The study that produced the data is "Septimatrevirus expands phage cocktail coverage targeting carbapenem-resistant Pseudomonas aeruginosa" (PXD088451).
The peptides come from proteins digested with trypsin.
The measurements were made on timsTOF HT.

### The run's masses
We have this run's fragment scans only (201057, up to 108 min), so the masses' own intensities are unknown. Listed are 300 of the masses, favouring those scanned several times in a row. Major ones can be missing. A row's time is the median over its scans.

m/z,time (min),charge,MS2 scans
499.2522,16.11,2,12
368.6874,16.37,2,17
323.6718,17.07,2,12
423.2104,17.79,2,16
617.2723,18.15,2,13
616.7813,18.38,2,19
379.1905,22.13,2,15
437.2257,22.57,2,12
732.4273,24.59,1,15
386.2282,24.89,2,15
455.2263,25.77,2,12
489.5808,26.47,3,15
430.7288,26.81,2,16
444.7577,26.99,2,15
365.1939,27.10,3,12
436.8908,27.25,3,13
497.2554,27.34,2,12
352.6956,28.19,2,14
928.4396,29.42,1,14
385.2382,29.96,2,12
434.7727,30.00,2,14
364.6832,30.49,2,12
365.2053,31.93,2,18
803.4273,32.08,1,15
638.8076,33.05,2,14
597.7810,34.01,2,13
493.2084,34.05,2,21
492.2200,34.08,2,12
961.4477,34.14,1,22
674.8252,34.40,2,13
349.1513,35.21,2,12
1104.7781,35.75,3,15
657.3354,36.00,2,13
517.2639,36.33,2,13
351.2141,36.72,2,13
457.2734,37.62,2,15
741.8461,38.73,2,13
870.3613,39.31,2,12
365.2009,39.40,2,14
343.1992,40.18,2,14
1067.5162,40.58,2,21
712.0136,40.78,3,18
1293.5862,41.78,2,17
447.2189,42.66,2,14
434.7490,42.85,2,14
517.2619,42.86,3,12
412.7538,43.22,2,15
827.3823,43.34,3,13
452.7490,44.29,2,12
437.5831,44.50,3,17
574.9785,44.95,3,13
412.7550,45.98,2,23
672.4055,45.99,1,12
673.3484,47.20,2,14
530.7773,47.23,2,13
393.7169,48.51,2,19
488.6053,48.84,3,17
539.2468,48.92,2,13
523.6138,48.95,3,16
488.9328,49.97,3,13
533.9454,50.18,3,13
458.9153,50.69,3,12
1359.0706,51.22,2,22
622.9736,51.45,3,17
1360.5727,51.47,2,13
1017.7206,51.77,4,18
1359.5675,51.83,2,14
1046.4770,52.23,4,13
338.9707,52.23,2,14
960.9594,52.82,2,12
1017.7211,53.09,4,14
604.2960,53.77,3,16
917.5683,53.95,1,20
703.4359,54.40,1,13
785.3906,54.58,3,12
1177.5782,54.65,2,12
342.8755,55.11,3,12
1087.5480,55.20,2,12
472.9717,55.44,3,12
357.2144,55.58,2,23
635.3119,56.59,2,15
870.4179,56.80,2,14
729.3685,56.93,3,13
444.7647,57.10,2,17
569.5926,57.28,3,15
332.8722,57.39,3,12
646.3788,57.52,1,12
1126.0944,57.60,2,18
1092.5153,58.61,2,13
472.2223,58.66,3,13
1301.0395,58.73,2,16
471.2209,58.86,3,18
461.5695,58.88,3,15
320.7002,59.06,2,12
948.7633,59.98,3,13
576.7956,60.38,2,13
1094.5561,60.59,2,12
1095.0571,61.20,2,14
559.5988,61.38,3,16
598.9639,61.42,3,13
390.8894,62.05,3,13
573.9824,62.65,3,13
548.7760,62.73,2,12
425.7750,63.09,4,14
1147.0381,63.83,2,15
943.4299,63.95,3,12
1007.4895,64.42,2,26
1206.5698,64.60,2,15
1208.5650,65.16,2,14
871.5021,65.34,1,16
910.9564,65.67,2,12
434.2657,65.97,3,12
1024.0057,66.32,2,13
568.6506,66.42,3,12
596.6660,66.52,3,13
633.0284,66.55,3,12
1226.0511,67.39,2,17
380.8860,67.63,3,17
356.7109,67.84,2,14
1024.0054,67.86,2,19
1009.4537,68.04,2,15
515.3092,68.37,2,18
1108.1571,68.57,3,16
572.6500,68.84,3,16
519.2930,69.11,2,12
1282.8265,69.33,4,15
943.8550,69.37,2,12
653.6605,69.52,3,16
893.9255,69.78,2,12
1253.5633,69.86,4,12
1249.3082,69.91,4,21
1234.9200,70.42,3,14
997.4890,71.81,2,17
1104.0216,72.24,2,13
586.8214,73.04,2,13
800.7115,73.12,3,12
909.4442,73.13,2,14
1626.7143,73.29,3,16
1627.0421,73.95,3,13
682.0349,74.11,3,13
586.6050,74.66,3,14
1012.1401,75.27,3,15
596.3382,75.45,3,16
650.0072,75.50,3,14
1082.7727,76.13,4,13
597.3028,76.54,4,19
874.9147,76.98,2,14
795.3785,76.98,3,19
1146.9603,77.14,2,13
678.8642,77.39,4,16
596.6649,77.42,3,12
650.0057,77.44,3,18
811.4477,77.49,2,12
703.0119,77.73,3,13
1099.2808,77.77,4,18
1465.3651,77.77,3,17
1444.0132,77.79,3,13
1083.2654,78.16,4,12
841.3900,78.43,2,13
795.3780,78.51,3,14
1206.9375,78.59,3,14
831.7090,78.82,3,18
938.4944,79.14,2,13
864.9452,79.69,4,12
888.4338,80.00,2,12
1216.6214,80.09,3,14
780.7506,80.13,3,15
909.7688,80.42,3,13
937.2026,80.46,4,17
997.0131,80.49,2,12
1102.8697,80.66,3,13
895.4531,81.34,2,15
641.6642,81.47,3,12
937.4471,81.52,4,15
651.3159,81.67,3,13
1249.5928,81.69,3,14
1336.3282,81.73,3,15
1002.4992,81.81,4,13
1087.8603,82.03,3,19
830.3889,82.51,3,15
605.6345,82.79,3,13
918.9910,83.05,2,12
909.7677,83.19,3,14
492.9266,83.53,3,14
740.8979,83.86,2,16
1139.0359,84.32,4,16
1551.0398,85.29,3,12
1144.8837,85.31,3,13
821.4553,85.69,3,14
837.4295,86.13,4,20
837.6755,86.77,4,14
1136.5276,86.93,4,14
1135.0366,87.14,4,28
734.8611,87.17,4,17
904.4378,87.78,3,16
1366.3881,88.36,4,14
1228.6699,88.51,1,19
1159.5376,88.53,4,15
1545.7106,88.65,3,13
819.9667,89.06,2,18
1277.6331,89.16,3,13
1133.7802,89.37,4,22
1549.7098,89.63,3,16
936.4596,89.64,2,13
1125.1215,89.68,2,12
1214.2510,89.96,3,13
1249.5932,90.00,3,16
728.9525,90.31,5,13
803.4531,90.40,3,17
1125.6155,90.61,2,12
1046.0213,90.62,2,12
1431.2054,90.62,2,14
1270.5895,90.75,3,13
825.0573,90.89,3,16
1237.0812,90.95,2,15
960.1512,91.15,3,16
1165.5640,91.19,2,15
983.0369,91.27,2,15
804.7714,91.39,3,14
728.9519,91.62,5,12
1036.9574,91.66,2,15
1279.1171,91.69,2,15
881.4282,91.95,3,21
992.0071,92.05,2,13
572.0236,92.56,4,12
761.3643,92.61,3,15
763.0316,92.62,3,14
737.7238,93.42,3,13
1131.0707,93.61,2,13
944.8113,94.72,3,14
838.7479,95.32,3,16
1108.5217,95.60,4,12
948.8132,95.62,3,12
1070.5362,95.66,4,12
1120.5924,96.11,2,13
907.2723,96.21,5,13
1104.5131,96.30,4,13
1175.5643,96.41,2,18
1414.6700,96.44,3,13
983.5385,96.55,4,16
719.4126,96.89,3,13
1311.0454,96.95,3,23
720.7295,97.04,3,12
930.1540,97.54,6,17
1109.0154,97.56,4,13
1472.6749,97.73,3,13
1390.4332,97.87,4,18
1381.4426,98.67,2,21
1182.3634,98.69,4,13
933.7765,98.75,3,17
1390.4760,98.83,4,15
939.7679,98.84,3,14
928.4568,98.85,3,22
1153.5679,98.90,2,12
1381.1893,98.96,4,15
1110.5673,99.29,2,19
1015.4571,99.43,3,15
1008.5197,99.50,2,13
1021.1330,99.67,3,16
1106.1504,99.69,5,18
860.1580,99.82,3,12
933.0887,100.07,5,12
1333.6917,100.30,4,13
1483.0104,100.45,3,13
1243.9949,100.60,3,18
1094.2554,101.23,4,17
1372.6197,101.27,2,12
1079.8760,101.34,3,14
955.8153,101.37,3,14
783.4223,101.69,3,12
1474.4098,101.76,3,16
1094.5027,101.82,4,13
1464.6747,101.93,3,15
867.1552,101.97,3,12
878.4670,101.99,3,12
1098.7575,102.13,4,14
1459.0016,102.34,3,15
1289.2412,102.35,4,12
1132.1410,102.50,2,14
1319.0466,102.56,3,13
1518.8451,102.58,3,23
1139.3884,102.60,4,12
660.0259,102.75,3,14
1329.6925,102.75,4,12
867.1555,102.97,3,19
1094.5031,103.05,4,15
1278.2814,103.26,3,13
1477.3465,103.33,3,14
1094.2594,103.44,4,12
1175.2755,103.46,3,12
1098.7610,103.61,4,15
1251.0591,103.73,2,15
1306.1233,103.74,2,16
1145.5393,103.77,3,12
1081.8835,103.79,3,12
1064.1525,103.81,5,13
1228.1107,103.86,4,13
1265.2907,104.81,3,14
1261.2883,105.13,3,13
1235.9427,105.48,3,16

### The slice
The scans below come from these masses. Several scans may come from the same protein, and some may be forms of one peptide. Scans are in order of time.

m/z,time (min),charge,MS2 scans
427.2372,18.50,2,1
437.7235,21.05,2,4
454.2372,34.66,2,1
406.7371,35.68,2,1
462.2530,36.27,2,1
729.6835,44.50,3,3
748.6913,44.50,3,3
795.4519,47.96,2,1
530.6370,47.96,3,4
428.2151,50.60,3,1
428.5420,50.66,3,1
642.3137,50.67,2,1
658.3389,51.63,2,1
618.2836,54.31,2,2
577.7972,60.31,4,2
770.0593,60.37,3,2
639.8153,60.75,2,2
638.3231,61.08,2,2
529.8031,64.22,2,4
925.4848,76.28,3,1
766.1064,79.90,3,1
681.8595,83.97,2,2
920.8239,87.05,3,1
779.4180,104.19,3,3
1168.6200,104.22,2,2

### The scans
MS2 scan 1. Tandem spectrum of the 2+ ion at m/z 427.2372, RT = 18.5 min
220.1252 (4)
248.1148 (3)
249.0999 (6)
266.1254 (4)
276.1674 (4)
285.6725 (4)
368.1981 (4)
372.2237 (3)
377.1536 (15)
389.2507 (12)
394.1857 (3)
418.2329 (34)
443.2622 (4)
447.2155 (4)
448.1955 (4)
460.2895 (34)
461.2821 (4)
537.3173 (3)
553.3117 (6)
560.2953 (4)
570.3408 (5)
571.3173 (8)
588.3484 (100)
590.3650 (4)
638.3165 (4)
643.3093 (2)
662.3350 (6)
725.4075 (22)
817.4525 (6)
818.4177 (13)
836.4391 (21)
Explained peaks:
y(5): 588.3484
y(4): 460.2895
parent-H2O^2: 418.2329
y(6): 725.4075
b(3)-NH3: 377.1536
y(3): 389.2507
y(5)-NH3: 571.3173
b(2)-NH3: 249.0999
y(5)-H2O: 570.3408
b(4)-NH3: 448.1955
y(2): 276.1674
y(4)-NH3: 443.2622
b(5)-H2O: 560.2953
b(4)-H2O: 447.2155
b(2): 266.1254
y(5)-H2O^2: 285.6725
y(3)-NH3: 372.2237
b(3): 394.1857
b(2)-H2O: 248.1148
Best candidate: QHQALTR
How sure: confident, 99%
Not ruled out: none

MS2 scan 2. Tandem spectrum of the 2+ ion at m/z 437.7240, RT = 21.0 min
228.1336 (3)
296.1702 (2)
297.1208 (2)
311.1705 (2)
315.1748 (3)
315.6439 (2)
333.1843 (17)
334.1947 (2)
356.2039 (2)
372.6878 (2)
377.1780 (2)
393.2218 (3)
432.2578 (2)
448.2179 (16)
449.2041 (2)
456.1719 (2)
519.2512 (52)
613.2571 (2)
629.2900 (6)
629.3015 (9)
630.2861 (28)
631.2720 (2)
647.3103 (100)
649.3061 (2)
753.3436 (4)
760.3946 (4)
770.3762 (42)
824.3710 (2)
Explained peaks:
y(6): 647.3103
y(5): 519.2512
y(6)-NH3: 630.2861
y(3): 333.1843
y(4): 448.2179
y(6)-H2O: 629.3015
y(7): 760.3946
b(2): 228.1336
y(3)-H2O: 315.1748
y(6)-NH3^2: 315.6439
Best candidate: NLQADGTR
How sure: confident, 99%
Not ruled out: none

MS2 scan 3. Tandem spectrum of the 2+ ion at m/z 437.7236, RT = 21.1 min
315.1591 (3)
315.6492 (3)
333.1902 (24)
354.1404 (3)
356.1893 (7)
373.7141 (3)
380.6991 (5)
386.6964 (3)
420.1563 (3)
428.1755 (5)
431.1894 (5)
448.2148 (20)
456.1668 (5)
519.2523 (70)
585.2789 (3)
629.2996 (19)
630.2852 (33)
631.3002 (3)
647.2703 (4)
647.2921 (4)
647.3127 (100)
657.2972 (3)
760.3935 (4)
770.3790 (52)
The same precursor as scan 2 and at about the same time. The peaks in common include scan 2's y(3), y(4), y(5), y(6) and y(7).
Explained peaks:
y(6): 647.3127
y(5): 519.2523
y(6)-NH3: 630.2852
y(3): 333.1902
y(4): 448.2148
y(6)-H2O: 629.2996
b(3): 356.1893
y(7)^2: 380.6991
y(4)-NH3: 431.1894
y(7): 760.3935
y(6)-H2O^2: 315.1591
y(6)-NH3^2: 315.6492
Best candidate: NLQADGTR
How sure: confident, 99%
Not ruled out: none

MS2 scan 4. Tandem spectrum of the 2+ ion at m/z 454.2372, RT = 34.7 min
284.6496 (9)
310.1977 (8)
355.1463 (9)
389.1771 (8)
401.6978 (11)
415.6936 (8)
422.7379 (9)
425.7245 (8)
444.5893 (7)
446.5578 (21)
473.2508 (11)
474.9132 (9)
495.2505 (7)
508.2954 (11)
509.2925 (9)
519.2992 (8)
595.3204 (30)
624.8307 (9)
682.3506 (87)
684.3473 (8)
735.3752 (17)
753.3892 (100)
Explained peaks:
y(7): 753.3892
y(6): 682.3506
y(5): 595.3204
y(7)-H2O: 735.3752
y(8)^2: 425.7245
Best candidate: GPASSLYGR
How sure: confident, 99%
Not ruled out: none

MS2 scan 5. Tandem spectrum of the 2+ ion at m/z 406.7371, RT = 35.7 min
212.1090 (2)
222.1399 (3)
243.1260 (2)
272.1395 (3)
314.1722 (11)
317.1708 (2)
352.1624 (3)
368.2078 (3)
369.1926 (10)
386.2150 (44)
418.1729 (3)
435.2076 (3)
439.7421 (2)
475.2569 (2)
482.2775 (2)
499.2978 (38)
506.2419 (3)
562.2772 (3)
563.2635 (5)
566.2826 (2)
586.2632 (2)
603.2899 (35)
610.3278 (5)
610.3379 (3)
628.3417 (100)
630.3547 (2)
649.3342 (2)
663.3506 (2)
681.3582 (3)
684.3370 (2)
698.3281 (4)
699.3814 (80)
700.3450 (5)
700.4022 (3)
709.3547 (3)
Explained peaks:
y(5): 628.3417
y(6): 699.3814
y(3): 386.2150
y(4): 499.2978
b(3): 314.1722
y(3)-NH3: 369.1926
y(5)-H2O: 610.3278
y(6)-H2O: 681.3582
y(2)-NH3: 272.1395
y(4)-NH3: 482.2775
Best candidate: LAEIPNR
How sure: confident, 98%
Not ruled out: none

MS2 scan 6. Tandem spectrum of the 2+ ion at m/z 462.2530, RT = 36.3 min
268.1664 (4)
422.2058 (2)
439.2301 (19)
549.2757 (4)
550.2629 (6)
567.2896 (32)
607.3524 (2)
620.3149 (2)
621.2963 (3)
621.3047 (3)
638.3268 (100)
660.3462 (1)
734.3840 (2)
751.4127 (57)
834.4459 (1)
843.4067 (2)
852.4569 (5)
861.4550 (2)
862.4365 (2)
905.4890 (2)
Explained peaks:
y(5): 638.3268
y(6): 751.4127
y(4): 567.2896
y(3): 439.2301
y(4)-NH3: 550.2629
y(7): 852.4569
y(4)-H2O: 549.2757
b(3)-H2O: 268.1664
y(5)-NH3: 621.2963
y(5)-H2O: 620.3149
y(3)-NH3: 422.2058
y(6)-NH3: 734.3840
y(7)-H2O: 834.4459
Best candidate: ATLAQYTR
How sure: confident, 99%
Not ruled out: none

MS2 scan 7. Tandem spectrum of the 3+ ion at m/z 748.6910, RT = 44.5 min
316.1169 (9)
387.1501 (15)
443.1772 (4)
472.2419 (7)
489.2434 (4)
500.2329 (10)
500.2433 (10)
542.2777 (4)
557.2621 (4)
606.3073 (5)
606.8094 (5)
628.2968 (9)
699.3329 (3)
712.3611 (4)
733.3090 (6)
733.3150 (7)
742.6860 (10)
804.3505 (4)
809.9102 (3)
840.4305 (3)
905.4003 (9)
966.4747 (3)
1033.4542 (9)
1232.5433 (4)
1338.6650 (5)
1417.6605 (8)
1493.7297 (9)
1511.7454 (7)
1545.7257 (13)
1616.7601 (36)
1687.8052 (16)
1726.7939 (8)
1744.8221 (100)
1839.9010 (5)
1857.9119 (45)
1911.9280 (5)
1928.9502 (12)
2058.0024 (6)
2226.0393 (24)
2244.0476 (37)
Explained peaks:
y(16): 1744.8221
y(17): 1857.9119
parent: 2244.0476
y(14): 1616.7601
y(15): 1687.8052
b(4): 387.1501
y(13): 1545.7257
y(18): 1928.9502
parent-H2O^3: 742.6860
b(5): 500.2329
y(9): 1033.4542
b(3): 316.1169
b(15)-H2O: 1493.7297
b(7): 628.2968
y(8): 905.4003
y(16)-H2O: 1726.7939
y(12): 1417.6605
b(15): 1511.7454
a(5): 472.2419
y(6): 733.3090
y(19): 2058.0024
y(17)-H2O: 1839.9010
b(12)^2 M+1: 606.8094
b(12)^2: 606.3073
y(18)-NH3: 1911.9280
b(6): 557.2621
b(11)^2: 542.2777
y(11): 1232.5433
y(7): 804.3505
y(4): 489.2434
b(8): 699.3329
Best candidate: ADEALGAAQK(cam)AQQTADEANER
How sure: probable, 90%
Not ruled out: none

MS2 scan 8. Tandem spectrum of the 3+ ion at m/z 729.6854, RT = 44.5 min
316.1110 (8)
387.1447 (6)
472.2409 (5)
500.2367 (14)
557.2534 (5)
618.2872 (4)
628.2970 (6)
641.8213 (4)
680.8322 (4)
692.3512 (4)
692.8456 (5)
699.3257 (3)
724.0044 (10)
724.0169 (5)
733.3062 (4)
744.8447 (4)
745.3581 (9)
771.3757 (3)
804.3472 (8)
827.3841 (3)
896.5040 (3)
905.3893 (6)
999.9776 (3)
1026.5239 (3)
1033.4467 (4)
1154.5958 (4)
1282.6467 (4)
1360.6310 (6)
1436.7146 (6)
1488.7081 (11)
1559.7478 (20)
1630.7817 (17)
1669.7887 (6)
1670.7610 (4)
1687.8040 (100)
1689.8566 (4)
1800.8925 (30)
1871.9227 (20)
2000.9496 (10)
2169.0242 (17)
Relative to scan 7, the neutral mass is about 57.02 Da lighter. Recurring here: that scan's b(5), b(6), b(7), b(8), y(6), y(7), y(8) and y(9). Shifted by that mass: scan 7's y(12) to 1360.6310, y(13) to 1488.7081, y(14) to 1559.7478, y(15) to 1630.7817, y(16) to 1687.8040.
Explained peaks:
y(16): 1687.8040
y(17): 1800.8925
y(14): 1559.7478
y(18): 1871.9227
y(15): 1630.7817
b(5): 500.2367
y(13): 1488.7081
parent-NH3^3: 724.0044
y(19): 2000.9496
y(7): 804.3472
b(3): 316.1110
y(12): 1360.6310
b(7): 628.2970
y(8): 905.3893
y(16)-H2O: 1669.7887
b(15)-H2O: 1436.7146
b(4): 387.1447
b(6): 557.2534
a(5): 472.2409
y(6): 733.3062
y(5): 618.2872
y(16)-NH3: 1670.7610
b(13)^2: 641.8213
y(12)^2: 680.8322
b(13): 1282.6467
b(14)^2: 692.3512
y(13)^2: 744.8447
y(9): 1033.4467
b(12): 1154.5958
b(9): 827.3841
b(8): 699.3257
b(11): 1026.5239
y(14)-H2O^2: 771.3757
Best candidate: ADEALGAAQKAQQTADEANER
How sure: confident, 99%
Not ruled out: none

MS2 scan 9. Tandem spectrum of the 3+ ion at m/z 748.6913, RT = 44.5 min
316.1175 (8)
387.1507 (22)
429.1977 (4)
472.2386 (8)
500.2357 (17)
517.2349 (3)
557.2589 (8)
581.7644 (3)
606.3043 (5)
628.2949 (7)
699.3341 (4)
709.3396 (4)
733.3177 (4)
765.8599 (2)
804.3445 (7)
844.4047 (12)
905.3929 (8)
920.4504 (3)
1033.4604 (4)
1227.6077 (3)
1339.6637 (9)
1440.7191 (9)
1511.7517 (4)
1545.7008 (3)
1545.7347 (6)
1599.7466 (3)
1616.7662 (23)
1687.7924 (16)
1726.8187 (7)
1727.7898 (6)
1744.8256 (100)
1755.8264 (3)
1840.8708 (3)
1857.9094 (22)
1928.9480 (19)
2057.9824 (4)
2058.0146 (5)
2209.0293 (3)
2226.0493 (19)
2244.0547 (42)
Same precursor as scan 7 and at about the same time. Shared peaks include scan 7's y(9), y(13), y(14), y(15), y(16), y(17), y(18) and y(19).
Explained peaks:
y(16): 1744.8256
parent: 2244.0547
y(14): 1616.7662
y(17): 1857.9094
b(4): 387.1507
y(18): 1928.9480
b(5): 500.2357
y(15): 1687.7924
y(15)^2: 844.4047
b(14): 1440.7191
b(13): 1339.6637
y(8): 905.3929
b(6): 557.2589
a(5): 472.2386
b(3): 316.1175
y(7): 804.3445
b(7): 628.2949
y(16)-H2O: 1726.8187
y(13): 1545.7347
y(16)-NH3: 1727.7898
b(12)^2: 606.3043
b(8): 699.3341
y(6): 733.3177
internal-DEAL: 429.1977
y(9): 1033.4604
b(15): 1511.7517
y(19): 2057.9824
y(12)^2: 709.3396
b(17): 1755.8264
y(17)-H2O^2: 920.4504
y(14)-NH3: 1599.7466
y(17)-NH3: 1840.8708
y(9)^2: 517.2349
Best candidate: ADEALGAAQK(cam)AQQTADEANER
How sure: likely, 70%
Not ruled out: none

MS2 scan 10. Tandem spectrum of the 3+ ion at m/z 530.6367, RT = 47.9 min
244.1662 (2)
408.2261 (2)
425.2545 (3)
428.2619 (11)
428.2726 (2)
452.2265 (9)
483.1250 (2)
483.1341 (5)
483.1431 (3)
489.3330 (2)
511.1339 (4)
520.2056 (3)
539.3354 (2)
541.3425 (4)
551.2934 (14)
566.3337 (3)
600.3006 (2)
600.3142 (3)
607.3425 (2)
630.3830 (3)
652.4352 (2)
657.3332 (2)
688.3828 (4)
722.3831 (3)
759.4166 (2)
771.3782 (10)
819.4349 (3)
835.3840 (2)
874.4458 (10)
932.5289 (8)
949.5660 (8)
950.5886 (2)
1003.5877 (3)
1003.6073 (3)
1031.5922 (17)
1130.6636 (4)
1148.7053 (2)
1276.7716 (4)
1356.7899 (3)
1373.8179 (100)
Explained peaks:
y(13): 1373.8179
y(9)-NH3: 932.5289
y(9): 949.5660
y(12): 1276.7716
b(14)^2: 722.3831
y(11)-NH3^2: 566.3337
y(12)-NH3^2: 630.3830
y(13)-NH3: 1356.7899
y(11): 1148.7053
internal-PEAPLV: 607.3425
y(2): 244.1662
y(6): 652.4352
y(10)^2: 539.3354
Best candidate: SEPQAKPEAPLVVPK
How sure: confident, 99%
Not ruled out: none
Another precursor seems to contribute: SVDAM(ox)IPVGR (2+), giving y(4) 428.2619, b(5) 520.2056, y(5) 541.3425, y(6) 688.3828, y(7) 759.4166, y(8) 874.4458

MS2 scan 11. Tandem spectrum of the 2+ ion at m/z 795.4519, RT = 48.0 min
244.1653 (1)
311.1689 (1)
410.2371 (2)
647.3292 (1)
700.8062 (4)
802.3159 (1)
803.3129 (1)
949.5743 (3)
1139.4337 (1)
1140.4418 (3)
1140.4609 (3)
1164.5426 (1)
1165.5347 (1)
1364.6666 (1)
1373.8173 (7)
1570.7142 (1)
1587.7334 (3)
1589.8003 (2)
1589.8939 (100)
The same neutral mass as scan 10, in a different charge state and at about the same time. Recurring here: that scan's y(2), y(9) and y(13).
Explained peaks:
parent: 1589.8939
y(13): 1373.8173
y(9): 949.5743
y(2): 244.1653
Best candidate: SEPQAKPEAPLVVPK
How sure: possible, 60%
Not ruled out: none

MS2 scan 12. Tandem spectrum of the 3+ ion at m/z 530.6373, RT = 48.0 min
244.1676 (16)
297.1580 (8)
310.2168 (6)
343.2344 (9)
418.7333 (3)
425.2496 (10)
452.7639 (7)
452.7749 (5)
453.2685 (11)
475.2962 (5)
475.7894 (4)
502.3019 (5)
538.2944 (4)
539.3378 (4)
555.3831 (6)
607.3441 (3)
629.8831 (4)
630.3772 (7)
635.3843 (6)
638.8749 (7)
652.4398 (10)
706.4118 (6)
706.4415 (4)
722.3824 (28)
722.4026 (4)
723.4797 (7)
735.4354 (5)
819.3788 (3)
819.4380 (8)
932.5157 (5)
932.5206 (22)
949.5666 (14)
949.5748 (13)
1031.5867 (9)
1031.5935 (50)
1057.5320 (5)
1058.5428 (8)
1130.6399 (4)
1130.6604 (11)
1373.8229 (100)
Same precursor as scan 10 and at about the same time. The peaks in common include scan 10's y(2), y(6), y(9), y(10)^2 and y(13).
Explained peaks:
y(13): 1373.8229
y(2): 244.1676
y(9): 949.5748
y(6): 652.4398
internal-PQAK: 425.2496
y(3): 343.2344
internal-PQA: 297.1580
y(12)-NH3^2: 630.3772
y(7): 723.4797
y(5): 555.3831
y(9)^2: 475.2962
y(12)-H2O^2: 629.8831
y(7)-NH3: 706.4415
y(10)^2: 539.3378
b(14)^2: 722.4026
internal-PEAPLV: 607.3441
Best candidate: SEPQAKPEAPLVVPK
How sure: confident, 99%
Not ruled out: none

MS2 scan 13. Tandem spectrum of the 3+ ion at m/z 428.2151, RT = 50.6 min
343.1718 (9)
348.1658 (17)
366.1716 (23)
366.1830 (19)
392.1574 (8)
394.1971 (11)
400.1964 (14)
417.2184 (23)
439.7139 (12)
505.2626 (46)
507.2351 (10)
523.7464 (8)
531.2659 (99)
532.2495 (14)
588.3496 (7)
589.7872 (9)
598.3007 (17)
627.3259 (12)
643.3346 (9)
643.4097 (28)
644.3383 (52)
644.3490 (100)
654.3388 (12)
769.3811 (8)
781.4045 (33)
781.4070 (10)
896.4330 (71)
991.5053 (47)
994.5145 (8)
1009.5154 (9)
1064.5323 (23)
Explained peaks:
y(6): 644.3490
y(5): 531.2659
y(8): 896.4330
y(9)-H2O: 991.5053
y(9)^2: 505.2626
y(4): 417.2184
y(10)^2: 598.3007
y(4)-NH3: 400.1964
y(6)-NH3: 627.3259
y(8)-H2O^2: 439.7139
y(7): 781.4070
y(3)-NH3: 343.1718
y(9): 1009.5154
y(10)-NH3^2: 589.7872
Best candidate: SWIDHLNGNAR
How sure: confident, 99%
Not ruled out: none

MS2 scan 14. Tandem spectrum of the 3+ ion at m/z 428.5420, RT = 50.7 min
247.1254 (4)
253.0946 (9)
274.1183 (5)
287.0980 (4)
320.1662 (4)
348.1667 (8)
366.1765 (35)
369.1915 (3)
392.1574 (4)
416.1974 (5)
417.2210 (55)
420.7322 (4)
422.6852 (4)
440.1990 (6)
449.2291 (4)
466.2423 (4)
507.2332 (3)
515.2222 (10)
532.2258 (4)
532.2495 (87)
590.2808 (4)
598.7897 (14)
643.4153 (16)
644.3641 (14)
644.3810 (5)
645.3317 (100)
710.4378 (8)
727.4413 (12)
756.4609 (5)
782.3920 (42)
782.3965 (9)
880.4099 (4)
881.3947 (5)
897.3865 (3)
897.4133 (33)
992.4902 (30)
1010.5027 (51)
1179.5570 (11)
Compared with scan 13, the neutral mass is about 0.98 Da heavier. Recurring here: scan 13's y(4). Moved by the same mass: that scan's y(5) to 532.2495, y(6) to 645.3317, y(7) to 782.3920, y(8) to 897.4133, y(9) to 1010.5027.
Explained peaks:
y(6): 645.3317
y(5): 532.2495
y(4): 417.2210
y(9): 1010.5027
y(7): 782.3920
internal-IDH: 366.1765
y(8): 897.4133
y(9)-H2O: 992.4902
y(10)^2: 598.7897
y(10)-NH3: 1179.5570
y(5)-NH3: 515.2222
internal-DH: 253.0946
b(2): 274.1183
internal-N(deam)GN: 287.0980
y(10)-NH3^2: 590.2808
b(3)-H2O: 369.1915
Best candidate: SWIDHLN(deam)GNAR
How sure: confident, 99%
Not ruled out: none

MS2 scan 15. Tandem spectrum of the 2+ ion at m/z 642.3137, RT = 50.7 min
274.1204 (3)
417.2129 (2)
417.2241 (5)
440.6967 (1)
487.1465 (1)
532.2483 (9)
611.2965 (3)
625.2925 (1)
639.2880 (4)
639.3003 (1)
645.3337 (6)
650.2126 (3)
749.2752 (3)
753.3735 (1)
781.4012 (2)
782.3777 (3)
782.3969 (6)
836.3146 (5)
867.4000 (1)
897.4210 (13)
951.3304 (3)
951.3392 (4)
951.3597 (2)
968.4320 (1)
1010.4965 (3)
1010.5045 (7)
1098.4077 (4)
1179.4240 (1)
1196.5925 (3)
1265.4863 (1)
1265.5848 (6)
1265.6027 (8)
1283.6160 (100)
Same neutral mass as scan 14, in a different charge state and at about the same time. Recurring here: scan 14's b(2), y(4), y(5), y(6), y(7), y(8) and y(9).
Explained peaks:
parent: 1283.6160
y(8): 897.4210
y(5): 532.2483
y(9): 1010.5045
y(6): 645.3337
y(7): 782.3969
y(4): 417.2241
b(5): 639.2880
a(5): 611.2965
y(10): 1196.5925
b(2): 274.1204
b(7): 867.4000
y(8)-NH3^2: 440.6967
Best candidate: SWIDHLN(deam)GNAR
How sure: confident, 99%
Not ruled out: none

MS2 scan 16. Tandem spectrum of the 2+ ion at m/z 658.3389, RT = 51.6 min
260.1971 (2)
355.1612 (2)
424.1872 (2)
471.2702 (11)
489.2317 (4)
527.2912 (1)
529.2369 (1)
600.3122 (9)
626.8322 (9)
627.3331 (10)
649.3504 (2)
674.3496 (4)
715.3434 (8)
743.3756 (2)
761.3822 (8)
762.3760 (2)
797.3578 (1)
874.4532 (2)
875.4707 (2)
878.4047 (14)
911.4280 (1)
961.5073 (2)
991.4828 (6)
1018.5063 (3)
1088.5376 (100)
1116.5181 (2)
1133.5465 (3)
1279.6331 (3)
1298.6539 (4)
Explained peaks:
y(9): 1088.5376
y(7): 878.4047
y(4): 471.2702
y(5): 600.3122
y(6): 715.3434
y(8): 991.4828
Best candidate: NLPLYDEPAQR
How sure: confident, 99%
Not ruled out: none

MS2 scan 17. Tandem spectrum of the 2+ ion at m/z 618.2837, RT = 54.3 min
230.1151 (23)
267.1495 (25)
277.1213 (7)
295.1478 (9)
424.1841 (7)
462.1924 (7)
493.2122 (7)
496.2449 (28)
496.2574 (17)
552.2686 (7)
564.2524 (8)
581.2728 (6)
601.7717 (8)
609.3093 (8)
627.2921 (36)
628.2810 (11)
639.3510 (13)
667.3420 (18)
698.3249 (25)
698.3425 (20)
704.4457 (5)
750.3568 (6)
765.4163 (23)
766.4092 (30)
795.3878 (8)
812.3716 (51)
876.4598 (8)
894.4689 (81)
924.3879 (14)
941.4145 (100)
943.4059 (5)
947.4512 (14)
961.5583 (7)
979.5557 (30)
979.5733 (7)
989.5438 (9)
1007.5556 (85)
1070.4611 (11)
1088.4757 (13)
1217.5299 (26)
Explained peaks:
y(8): 941.4145
y(7): 812.3716
y(5): 627.2921
a(2): 267.1495
y(6): 698.3249
y(4): 496.2574
y(8)-NH3: 924.3879
y(9): 1088.4757
y(9)-H2O: 1070.4611
b(2): 295.1478
b(3): 424.1841
Best candidate: FFENAMYASR
How sure: confident, 99%
Not ruled out: none

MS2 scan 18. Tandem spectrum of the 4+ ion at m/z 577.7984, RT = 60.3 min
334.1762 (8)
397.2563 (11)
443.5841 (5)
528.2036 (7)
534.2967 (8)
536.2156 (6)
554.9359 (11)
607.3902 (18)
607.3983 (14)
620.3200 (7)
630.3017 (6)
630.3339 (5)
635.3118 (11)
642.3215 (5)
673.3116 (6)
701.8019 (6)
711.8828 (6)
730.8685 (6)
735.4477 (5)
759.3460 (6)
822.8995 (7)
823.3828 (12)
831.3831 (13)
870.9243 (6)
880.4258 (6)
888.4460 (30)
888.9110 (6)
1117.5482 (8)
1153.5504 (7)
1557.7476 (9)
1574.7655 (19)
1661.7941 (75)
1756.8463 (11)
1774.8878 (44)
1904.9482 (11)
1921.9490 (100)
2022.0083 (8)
Explained peaks:
y(16): 1921.9490
y(14): 1661.7941
y(15): 1774.8878
y(13): 1574.7655
y(5): 607.3902
y(14)^2: 831.3831
y(16)-NH3: 1904.9482
y(3): 397.2563
y(15)-H2O: 1756.8463
y(13)-NH3: 1557.7476
b(5): 534.2967
internal-SVF: 334.1762
y(14)-NH3^2: 822.8995
y(12)^2: 730.8685
y(6): 735.4477
Best candidate: LSSVFLSNTNHEEDQPIHLK
How sure: probable, 90%
Not ruled out: none

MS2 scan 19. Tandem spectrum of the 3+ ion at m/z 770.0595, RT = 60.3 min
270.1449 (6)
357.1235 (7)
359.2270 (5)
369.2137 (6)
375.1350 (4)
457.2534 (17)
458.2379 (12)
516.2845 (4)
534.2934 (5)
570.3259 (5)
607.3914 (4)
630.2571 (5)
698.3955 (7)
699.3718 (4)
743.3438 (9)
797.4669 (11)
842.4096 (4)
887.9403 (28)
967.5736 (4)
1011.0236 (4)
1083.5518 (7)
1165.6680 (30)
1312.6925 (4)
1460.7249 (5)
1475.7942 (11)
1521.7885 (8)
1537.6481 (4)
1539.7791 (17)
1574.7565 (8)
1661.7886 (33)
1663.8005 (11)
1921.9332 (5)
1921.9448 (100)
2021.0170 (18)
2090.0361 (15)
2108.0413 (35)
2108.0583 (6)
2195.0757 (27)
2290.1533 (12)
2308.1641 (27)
The same neutral mass as scan 18, in a different charge state and at about the same time. Recurring here: scan 18's b(5), y(5), y(13), y(14) and y(16).
Explained peaks:
y(16): 1921.9448
y(18): 2108.0413
y(14): 1661.7886
y(15)^2: 887.9403
y(19): 2195.0757
parent: 2308.1641
y(17): 2021.0170
y(18)-H2O: 2090.0361
y(13): 1574.7565
b(3)-H2O: 270.1449
b(4)-H2O: 369.2137
b(5): 534.2934
y(12): 1460.7249
y(5): 607.3914
b(5)-H2O: 516.2845
Best candidate: LSSVFLSNTNHEEDQPIHLK
How sure: probable, 90%
Not ruled out: none

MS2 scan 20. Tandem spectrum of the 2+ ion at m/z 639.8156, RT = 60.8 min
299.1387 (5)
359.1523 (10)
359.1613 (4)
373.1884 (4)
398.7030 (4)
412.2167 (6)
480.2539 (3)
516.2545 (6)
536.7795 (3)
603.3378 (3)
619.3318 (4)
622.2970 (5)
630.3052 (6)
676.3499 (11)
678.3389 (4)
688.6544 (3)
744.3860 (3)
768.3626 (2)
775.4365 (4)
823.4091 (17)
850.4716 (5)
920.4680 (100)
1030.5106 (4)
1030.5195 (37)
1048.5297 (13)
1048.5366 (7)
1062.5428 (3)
Explained peaks:
y(8): 920.4680
y(7): 823.4091
y(9): 1048.5297
y(6): 676.3499
b(3): 359.1523
y(7)^2: 412.2167
y(9)-NH3^2: 516.2545
y(9)-H2O: 1030.5106
y(5): 619.3318
internal-QPF: 373.1884
Best candidate: TEQPFGEMALR
How sure: confident, 99%
Not ruled out: none

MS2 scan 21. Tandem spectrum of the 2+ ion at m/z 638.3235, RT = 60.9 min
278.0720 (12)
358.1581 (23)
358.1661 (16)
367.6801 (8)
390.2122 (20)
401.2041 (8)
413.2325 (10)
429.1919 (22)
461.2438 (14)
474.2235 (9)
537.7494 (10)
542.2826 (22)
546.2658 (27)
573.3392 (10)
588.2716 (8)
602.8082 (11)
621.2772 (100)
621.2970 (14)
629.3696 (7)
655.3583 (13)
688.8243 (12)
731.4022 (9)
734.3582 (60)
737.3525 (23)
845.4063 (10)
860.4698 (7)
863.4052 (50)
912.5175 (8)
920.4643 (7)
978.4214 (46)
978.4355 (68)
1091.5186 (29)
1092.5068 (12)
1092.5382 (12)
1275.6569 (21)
Explained peaks:
y(5): 621.2772
y(8): 978.4355
y(6): 734.3582
y(7): 863.4052
y(9): 1091.5186
y(9)^2: 546.2658
b(5): 542.2826
y(3): 390.2122
y(4): 461.2438
b(6): 655.3583
y(10)^2: 602.8082
b(4): 413.2325
y(7)-H2O: 845.4063
y(9)-NH3^2: 537.7494
y(6)^2: 367.6801
Best candidate: ALLDELC(cam)AQSR
How sure: confident, 99%
Not ruled out: none

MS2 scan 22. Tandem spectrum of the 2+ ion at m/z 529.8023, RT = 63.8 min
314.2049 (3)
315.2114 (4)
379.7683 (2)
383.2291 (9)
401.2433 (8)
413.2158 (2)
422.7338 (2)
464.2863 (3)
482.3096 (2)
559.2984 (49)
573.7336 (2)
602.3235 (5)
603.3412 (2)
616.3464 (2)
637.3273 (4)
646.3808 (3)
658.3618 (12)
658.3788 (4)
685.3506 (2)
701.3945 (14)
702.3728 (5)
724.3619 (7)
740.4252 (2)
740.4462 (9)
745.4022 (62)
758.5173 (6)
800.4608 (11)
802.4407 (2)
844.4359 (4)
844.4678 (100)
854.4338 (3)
Explained peaks:
y(7): 844.4678
y(6): 745.4022
y(4): 559.2984
y(5): 658.3618
b(4)-H2O: 383.2291
b(4): 401.2433
b(3): 314.2049
y(7)^2: 422.7338
Best candidate: TIVSVPTWR
How sure: confident, 98%
Not ruled out: none

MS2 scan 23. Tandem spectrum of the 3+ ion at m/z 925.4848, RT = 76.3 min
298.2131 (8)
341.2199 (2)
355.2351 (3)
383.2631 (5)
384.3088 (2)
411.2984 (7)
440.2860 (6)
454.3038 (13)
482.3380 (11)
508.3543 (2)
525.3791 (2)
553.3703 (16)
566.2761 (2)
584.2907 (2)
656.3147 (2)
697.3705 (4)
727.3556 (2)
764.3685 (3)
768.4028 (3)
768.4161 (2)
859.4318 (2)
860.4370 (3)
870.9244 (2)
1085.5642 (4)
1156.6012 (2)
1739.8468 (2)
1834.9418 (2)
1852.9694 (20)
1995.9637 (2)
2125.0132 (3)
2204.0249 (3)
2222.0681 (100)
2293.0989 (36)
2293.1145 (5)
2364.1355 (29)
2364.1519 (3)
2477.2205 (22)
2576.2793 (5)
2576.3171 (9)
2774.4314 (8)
Explained peaks:
y(20): 2222.0681
y(21): 2293.0989
y(22): 2364.1355
y(23): 2477.2205
b(6): 553.3703
b(5): 482.3380
b(3): 298.2131
parent: 2774.4314
b(4): 411.2984
y(24): 2576.2793
internal-VVIA: 383.2631
y(20)-H2O: 2204.0249
y(19): 2125.0132
internal-VIAA: 355.2351
internal-LNL: 341.2199
y(16): 1739.8468
a(6): 525.3791
y(18): 1995.9637
y(6): 656.3147
y(7): 727.3556
y(24)^3: 859.4318
Best candidate: VVVIAAPEQQLNDAQMLNLAHDSAAR
How sure: probable, 90%
Not ruled out: none

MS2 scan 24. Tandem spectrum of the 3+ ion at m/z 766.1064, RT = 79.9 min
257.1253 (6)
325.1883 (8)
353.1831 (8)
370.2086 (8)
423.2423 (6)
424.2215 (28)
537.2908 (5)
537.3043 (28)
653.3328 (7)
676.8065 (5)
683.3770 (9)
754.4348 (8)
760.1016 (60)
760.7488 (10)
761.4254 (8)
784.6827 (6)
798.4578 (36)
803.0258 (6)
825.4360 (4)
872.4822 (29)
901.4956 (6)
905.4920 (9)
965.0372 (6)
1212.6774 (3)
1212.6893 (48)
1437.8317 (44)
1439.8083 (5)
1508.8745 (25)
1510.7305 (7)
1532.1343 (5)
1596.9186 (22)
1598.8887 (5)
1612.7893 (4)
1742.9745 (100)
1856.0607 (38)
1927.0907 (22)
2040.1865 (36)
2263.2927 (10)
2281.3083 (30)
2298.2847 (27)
Explained peaks:
y(17): 1742.9745
parent-H2O^3: 760.1016
y(12): 1212.6893
y(14): 1437.8317
y(18): 1856.0607
y(16)^2: 798.4578
y(20): 2040.1865
b(5)-NH3: 537.3043
b(4)-NH3: 424.2215
y(15): 1508.8745
y(19): 1927.0907
y(9): 905.4920
b(3): 370.2086
b(3)-NH3: 353.1831
b(2): 257.1253
Best candidate: QQIALFSAPKPPISVTASLAEK
How sure: probable, 90%
Not ruled out: none

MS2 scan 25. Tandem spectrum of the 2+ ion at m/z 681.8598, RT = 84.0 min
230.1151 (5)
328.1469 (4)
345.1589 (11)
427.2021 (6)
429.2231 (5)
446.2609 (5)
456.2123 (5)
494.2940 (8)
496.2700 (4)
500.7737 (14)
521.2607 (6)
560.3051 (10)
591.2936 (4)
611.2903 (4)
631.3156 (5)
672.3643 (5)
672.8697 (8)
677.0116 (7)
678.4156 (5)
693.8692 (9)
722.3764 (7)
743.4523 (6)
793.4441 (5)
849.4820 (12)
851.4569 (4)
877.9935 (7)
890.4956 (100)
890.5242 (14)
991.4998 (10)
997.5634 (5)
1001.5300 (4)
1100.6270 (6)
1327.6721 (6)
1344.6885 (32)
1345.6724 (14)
Explained peaks:
y(8): 890.4956
y(9)-H2O^2: 500.7737
b(3): 345.1589
y(10)^2: 560.3051
y(4): 494.2940
y(6): 678.4156
y(7): 793.4441
internal-TQ: 230.1151
y(9)-NH3: 1001.5300
Best candidate: GWTQPDLASFLK
How sure: confident, 99%
Not ruled out: none

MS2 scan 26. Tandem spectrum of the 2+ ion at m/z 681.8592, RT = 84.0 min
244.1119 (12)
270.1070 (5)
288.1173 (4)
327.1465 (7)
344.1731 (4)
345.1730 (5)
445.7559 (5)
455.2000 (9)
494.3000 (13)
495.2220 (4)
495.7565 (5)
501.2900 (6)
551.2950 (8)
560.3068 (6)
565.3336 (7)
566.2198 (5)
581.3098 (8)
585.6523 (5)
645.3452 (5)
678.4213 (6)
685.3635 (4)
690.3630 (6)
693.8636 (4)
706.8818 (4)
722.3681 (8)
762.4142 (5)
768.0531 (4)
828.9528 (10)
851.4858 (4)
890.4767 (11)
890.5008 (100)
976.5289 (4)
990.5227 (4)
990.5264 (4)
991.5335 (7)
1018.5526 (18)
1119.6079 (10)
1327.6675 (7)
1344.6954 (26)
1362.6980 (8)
Same precursor as scan 25 and at about the same time. Recurring here: scan 25's y(4), y(6), y(8) and y(10)^2.
Explained peaks:
y(8): 890.5008
y(9): 1018.5526
y(4): 494.3000
b(2): 244.1119
y(10): 1119.6079
b(4)-H2O: 455.2000
y(10)-H2O^2: 551.2950
b(3)-H2O: 327.1465
y(5): 565.3336
y(6): 678.4213
y(10)^2: 560.3068
y(8)^2: 445.7559
Best candidate: GWTQPDLASFLK
How sure: confident, 99%
Not ruled out: none

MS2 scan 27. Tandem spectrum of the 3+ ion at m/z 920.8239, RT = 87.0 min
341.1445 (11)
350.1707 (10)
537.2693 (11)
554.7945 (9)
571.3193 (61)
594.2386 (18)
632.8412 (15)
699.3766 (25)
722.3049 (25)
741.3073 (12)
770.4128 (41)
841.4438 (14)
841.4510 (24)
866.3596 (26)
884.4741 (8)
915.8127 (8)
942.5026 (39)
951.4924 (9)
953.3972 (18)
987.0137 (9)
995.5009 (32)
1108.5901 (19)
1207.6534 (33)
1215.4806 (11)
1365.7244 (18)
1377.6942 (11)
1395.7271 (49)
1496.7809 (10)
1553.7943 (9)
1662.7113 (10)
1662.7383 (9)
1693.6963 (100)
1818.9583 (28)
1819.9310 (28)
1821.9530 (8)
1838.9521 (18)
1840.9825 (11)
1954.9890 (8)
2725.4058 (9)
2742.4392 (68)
Explained peaks:
y(5): 571.3193
y(13): 1395.7271
y(7): 770.4128
y(9): 942.5026
b(11): 1207.6534
b(9): 995.5009
b(17): 1818.9583
y(6): 699.3766
y(8): 841.4510
b(10): 1108.5901
b(13): 1365.7244
internal-PEN: 341.1445
y(13)-H2O: 1377.6942
y(14): 1496.7809
y(15): 1553.7943
Best candidate: LPLADLDEQIVGTPENLTAAQPDALR
How sure: probable, 90%
Not ruled out: none

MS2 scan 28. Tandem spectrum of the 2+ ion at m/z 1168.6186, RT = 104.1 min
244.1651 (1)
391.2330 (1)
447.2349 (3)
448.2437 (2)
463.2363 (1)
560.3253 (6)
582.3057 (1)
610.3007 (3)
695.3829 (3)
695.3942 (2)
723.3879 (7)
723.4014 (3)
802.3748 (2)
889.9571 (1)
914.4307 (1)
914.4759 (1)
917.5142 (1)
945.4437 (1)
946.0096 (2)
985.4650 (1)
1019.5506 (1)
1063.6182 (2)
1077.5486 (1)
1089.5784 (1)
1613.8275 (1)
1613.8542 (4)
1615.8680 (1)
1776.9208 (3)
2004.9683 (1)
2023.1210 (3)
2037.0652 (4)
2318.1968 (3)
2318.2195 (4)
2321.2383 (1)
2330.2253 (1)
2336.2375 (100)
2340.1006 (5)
Explained peaks:
parent: 2336.2375
b(5): 723.3879
b(4): 560.3253
y(18): 2037.0652
y(15): 1613.8542
y(16): 1776.9208
b(3): 447.2349
a(5): 695.3942
b(8): 1077.5486
y(2): 244.1651
y(3): 391.2330
y(8): 917.5142
y(10): 1089.5784
Best candidate: WLFIYPEQGIATVNEIAFPK
How sure: probable, 90%
Not ruled out: none

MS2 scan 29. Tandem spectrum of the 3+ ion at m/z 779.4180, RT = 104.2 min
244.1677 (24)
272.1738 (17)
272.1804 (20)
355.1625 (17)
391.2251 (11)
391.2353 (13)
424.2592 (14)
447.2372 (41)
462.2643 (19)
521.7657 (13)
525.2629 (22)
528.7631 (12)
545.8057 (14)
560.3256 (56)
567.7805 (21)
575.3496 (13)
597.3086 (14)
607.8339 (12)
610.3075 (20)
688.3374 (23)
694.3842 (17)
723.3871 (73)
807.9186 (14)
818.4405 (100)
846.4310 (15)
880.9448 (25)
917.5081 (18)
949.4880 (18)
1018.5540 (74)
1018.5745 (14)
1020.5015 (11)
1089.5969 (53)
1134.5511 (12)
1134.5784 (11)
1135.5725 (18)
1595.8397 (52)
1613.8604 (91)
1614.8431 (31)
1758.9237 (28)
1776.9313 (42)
The same neutral mass as scan 28, at another charge and at about the same time. Recurring here: that scan's b(4), b(5), y(2), y(3), y(8), y(10), y(15) and y(16).
Explained peaks:
y(7): 818.4405
y(15): 1613.8604
y(9): 1018.5540
b(5): 723.3871
b(4): 560.3256
y(10): 1089.5969
y(15)-H2O: 1595.8397
y(16): 1776.9313
b(3): 447.2372
b(14)-H2O: 1614.8431
y(16)-H2O: 1758.9237
y(2): 244.1677
y(4): 462.2643
b(7): 949.4880
y(8): 917.5081
a(2): 272.1738
y(13)^2: 694.3842
internal-PEQ: 355.1625
y(3): 391.2353
y(5): 575.3496
b(9): 1134.5511
Best candidate: WLFIYPEQGIATVNEIAFPK
How sure: confident, 99%
Not ruled out: none

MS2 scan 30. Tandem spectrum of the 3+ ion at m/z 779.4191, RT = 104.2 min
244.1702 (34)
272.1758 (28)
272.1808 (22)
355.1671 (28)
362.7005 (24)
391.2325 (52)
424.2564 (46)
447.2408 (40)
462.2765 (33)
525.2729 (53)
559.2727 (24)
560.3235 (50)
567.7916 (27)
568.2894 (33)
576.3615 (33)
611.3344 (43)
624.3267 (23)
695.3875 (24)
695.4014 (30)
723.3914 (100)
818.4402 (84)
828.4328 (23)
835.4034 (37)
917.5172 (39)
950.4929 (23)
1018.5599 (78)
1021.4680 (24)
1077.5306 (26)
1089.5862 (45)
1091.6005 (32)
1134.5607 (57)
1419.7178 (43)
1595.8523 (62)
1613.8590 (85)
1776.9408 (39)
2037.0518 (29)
The same precursor as scan 29 and at about the same time. Shared peaks include scan 29's y(3), y(4), y(7), y(8), y(9), y(10), y(15) and y(16).
Explained peaks:
b(5): 723.3914
y(15): 1613.8590
y(7): 818.4402
y(9): 1018.5599
y(15)-H2O: 1595.8523
b(9): 1134.5607
y(3): 391.2325
b(4): 560.3235
y(10): 1089.5862
b(12): 1419.7178
b(3): 447.2408
y(8): 917.5172
y(16): 1776.9408
y(2): 244.1702
y(4): 462.2765
y(18): 2037.0518
a(2): 272.1758
b(8): 1077.5306
Best candidate: WLFIYPEQGIATVNEIAFPK
How sure: confident, 99%
Not ruled out: none

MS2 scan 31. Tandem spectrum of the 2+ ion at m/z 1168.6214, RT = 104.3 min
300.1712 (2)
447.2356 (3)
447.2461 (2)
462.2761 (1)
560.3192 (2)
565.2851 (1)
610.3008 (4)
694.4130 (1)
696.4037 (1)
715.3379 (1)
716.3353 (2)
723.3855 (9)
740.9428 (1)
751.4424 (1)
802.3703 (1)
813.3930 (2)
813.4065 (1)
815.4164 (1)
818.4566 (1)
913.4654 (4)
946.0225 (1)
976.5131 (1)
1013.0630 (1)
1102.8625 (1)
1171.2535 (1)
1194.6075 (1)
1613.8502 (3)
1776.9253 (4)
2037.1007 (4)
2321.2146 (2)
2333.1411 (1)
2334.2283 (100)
The same neutral mass as scan 29, at another charge and at about the same time. Recurring here: that scan's b(3), b(4), b(5), y(4), y(7), y(15) and y(16).
Explained peaks:
b(5): 723.3855
y(18): 2037.1007
y(16): 1776.9253
b(3): 447.2356
y(15): 1613.8502
b(2): 300.1712
b(4): 560.3192
y(7): 818.4566
y(4): 462.2761
Best candidate: WLFIYPEQGIATVNEIAFPK
How sure: probable, 90%
Not ruled out: none

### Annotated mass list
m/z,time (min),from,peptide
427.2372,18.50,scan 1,QHQALTR
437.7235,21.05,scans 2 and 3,NLQADGTR
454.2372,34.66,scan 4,GPASSLYGR
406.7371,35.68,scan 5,LAEIPNR
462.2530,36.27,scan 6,ATLAQYTR
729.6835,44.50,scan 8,ADEALGAAQKAQQTADEANER
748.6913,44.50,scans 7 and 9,ADEALGAAQK(cam)AQQTADEANER
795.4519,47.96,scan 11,SEPQAKPEAPLVVPK (uncertain)
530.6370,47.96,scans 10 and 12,SEPQAKPEAPLVVPK
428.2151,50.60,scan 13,SWIDHLNGNAR
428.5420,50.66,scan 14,SWIDHLN(deam)GNAR
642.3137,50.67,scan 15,SWIDHLN(deam)GNAR
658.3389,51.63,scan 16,NLPLYDEPAQR
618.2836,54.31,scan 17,FFENAMYASR
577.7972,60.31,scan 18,LSSVFLSNTNHEEDQPIHLK
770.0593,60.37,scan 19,LSSVFLSNTNHEEDQPIHLK
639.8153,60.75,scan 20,TEQPFGEMALR
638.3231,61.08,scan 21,ALLDELC(cam)AQSR
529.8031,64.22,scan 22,TIVSVPTWR
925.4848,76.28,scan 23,VVVIAAPEQQLNDAQMLNLAHDSAAR
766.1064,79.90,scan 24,QQIALFSAPKPPISVTASLAEK
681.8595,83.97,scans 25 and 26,GWTQPDLASFLK
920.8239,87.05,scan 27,LPLADLDEQIVGTPENLTAAQPDALR
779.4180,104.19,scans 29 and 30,WLFIYPEQGIATVNEIAFPK
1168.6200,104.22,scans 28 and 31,WLFIYPEQGIATVNEIAFPK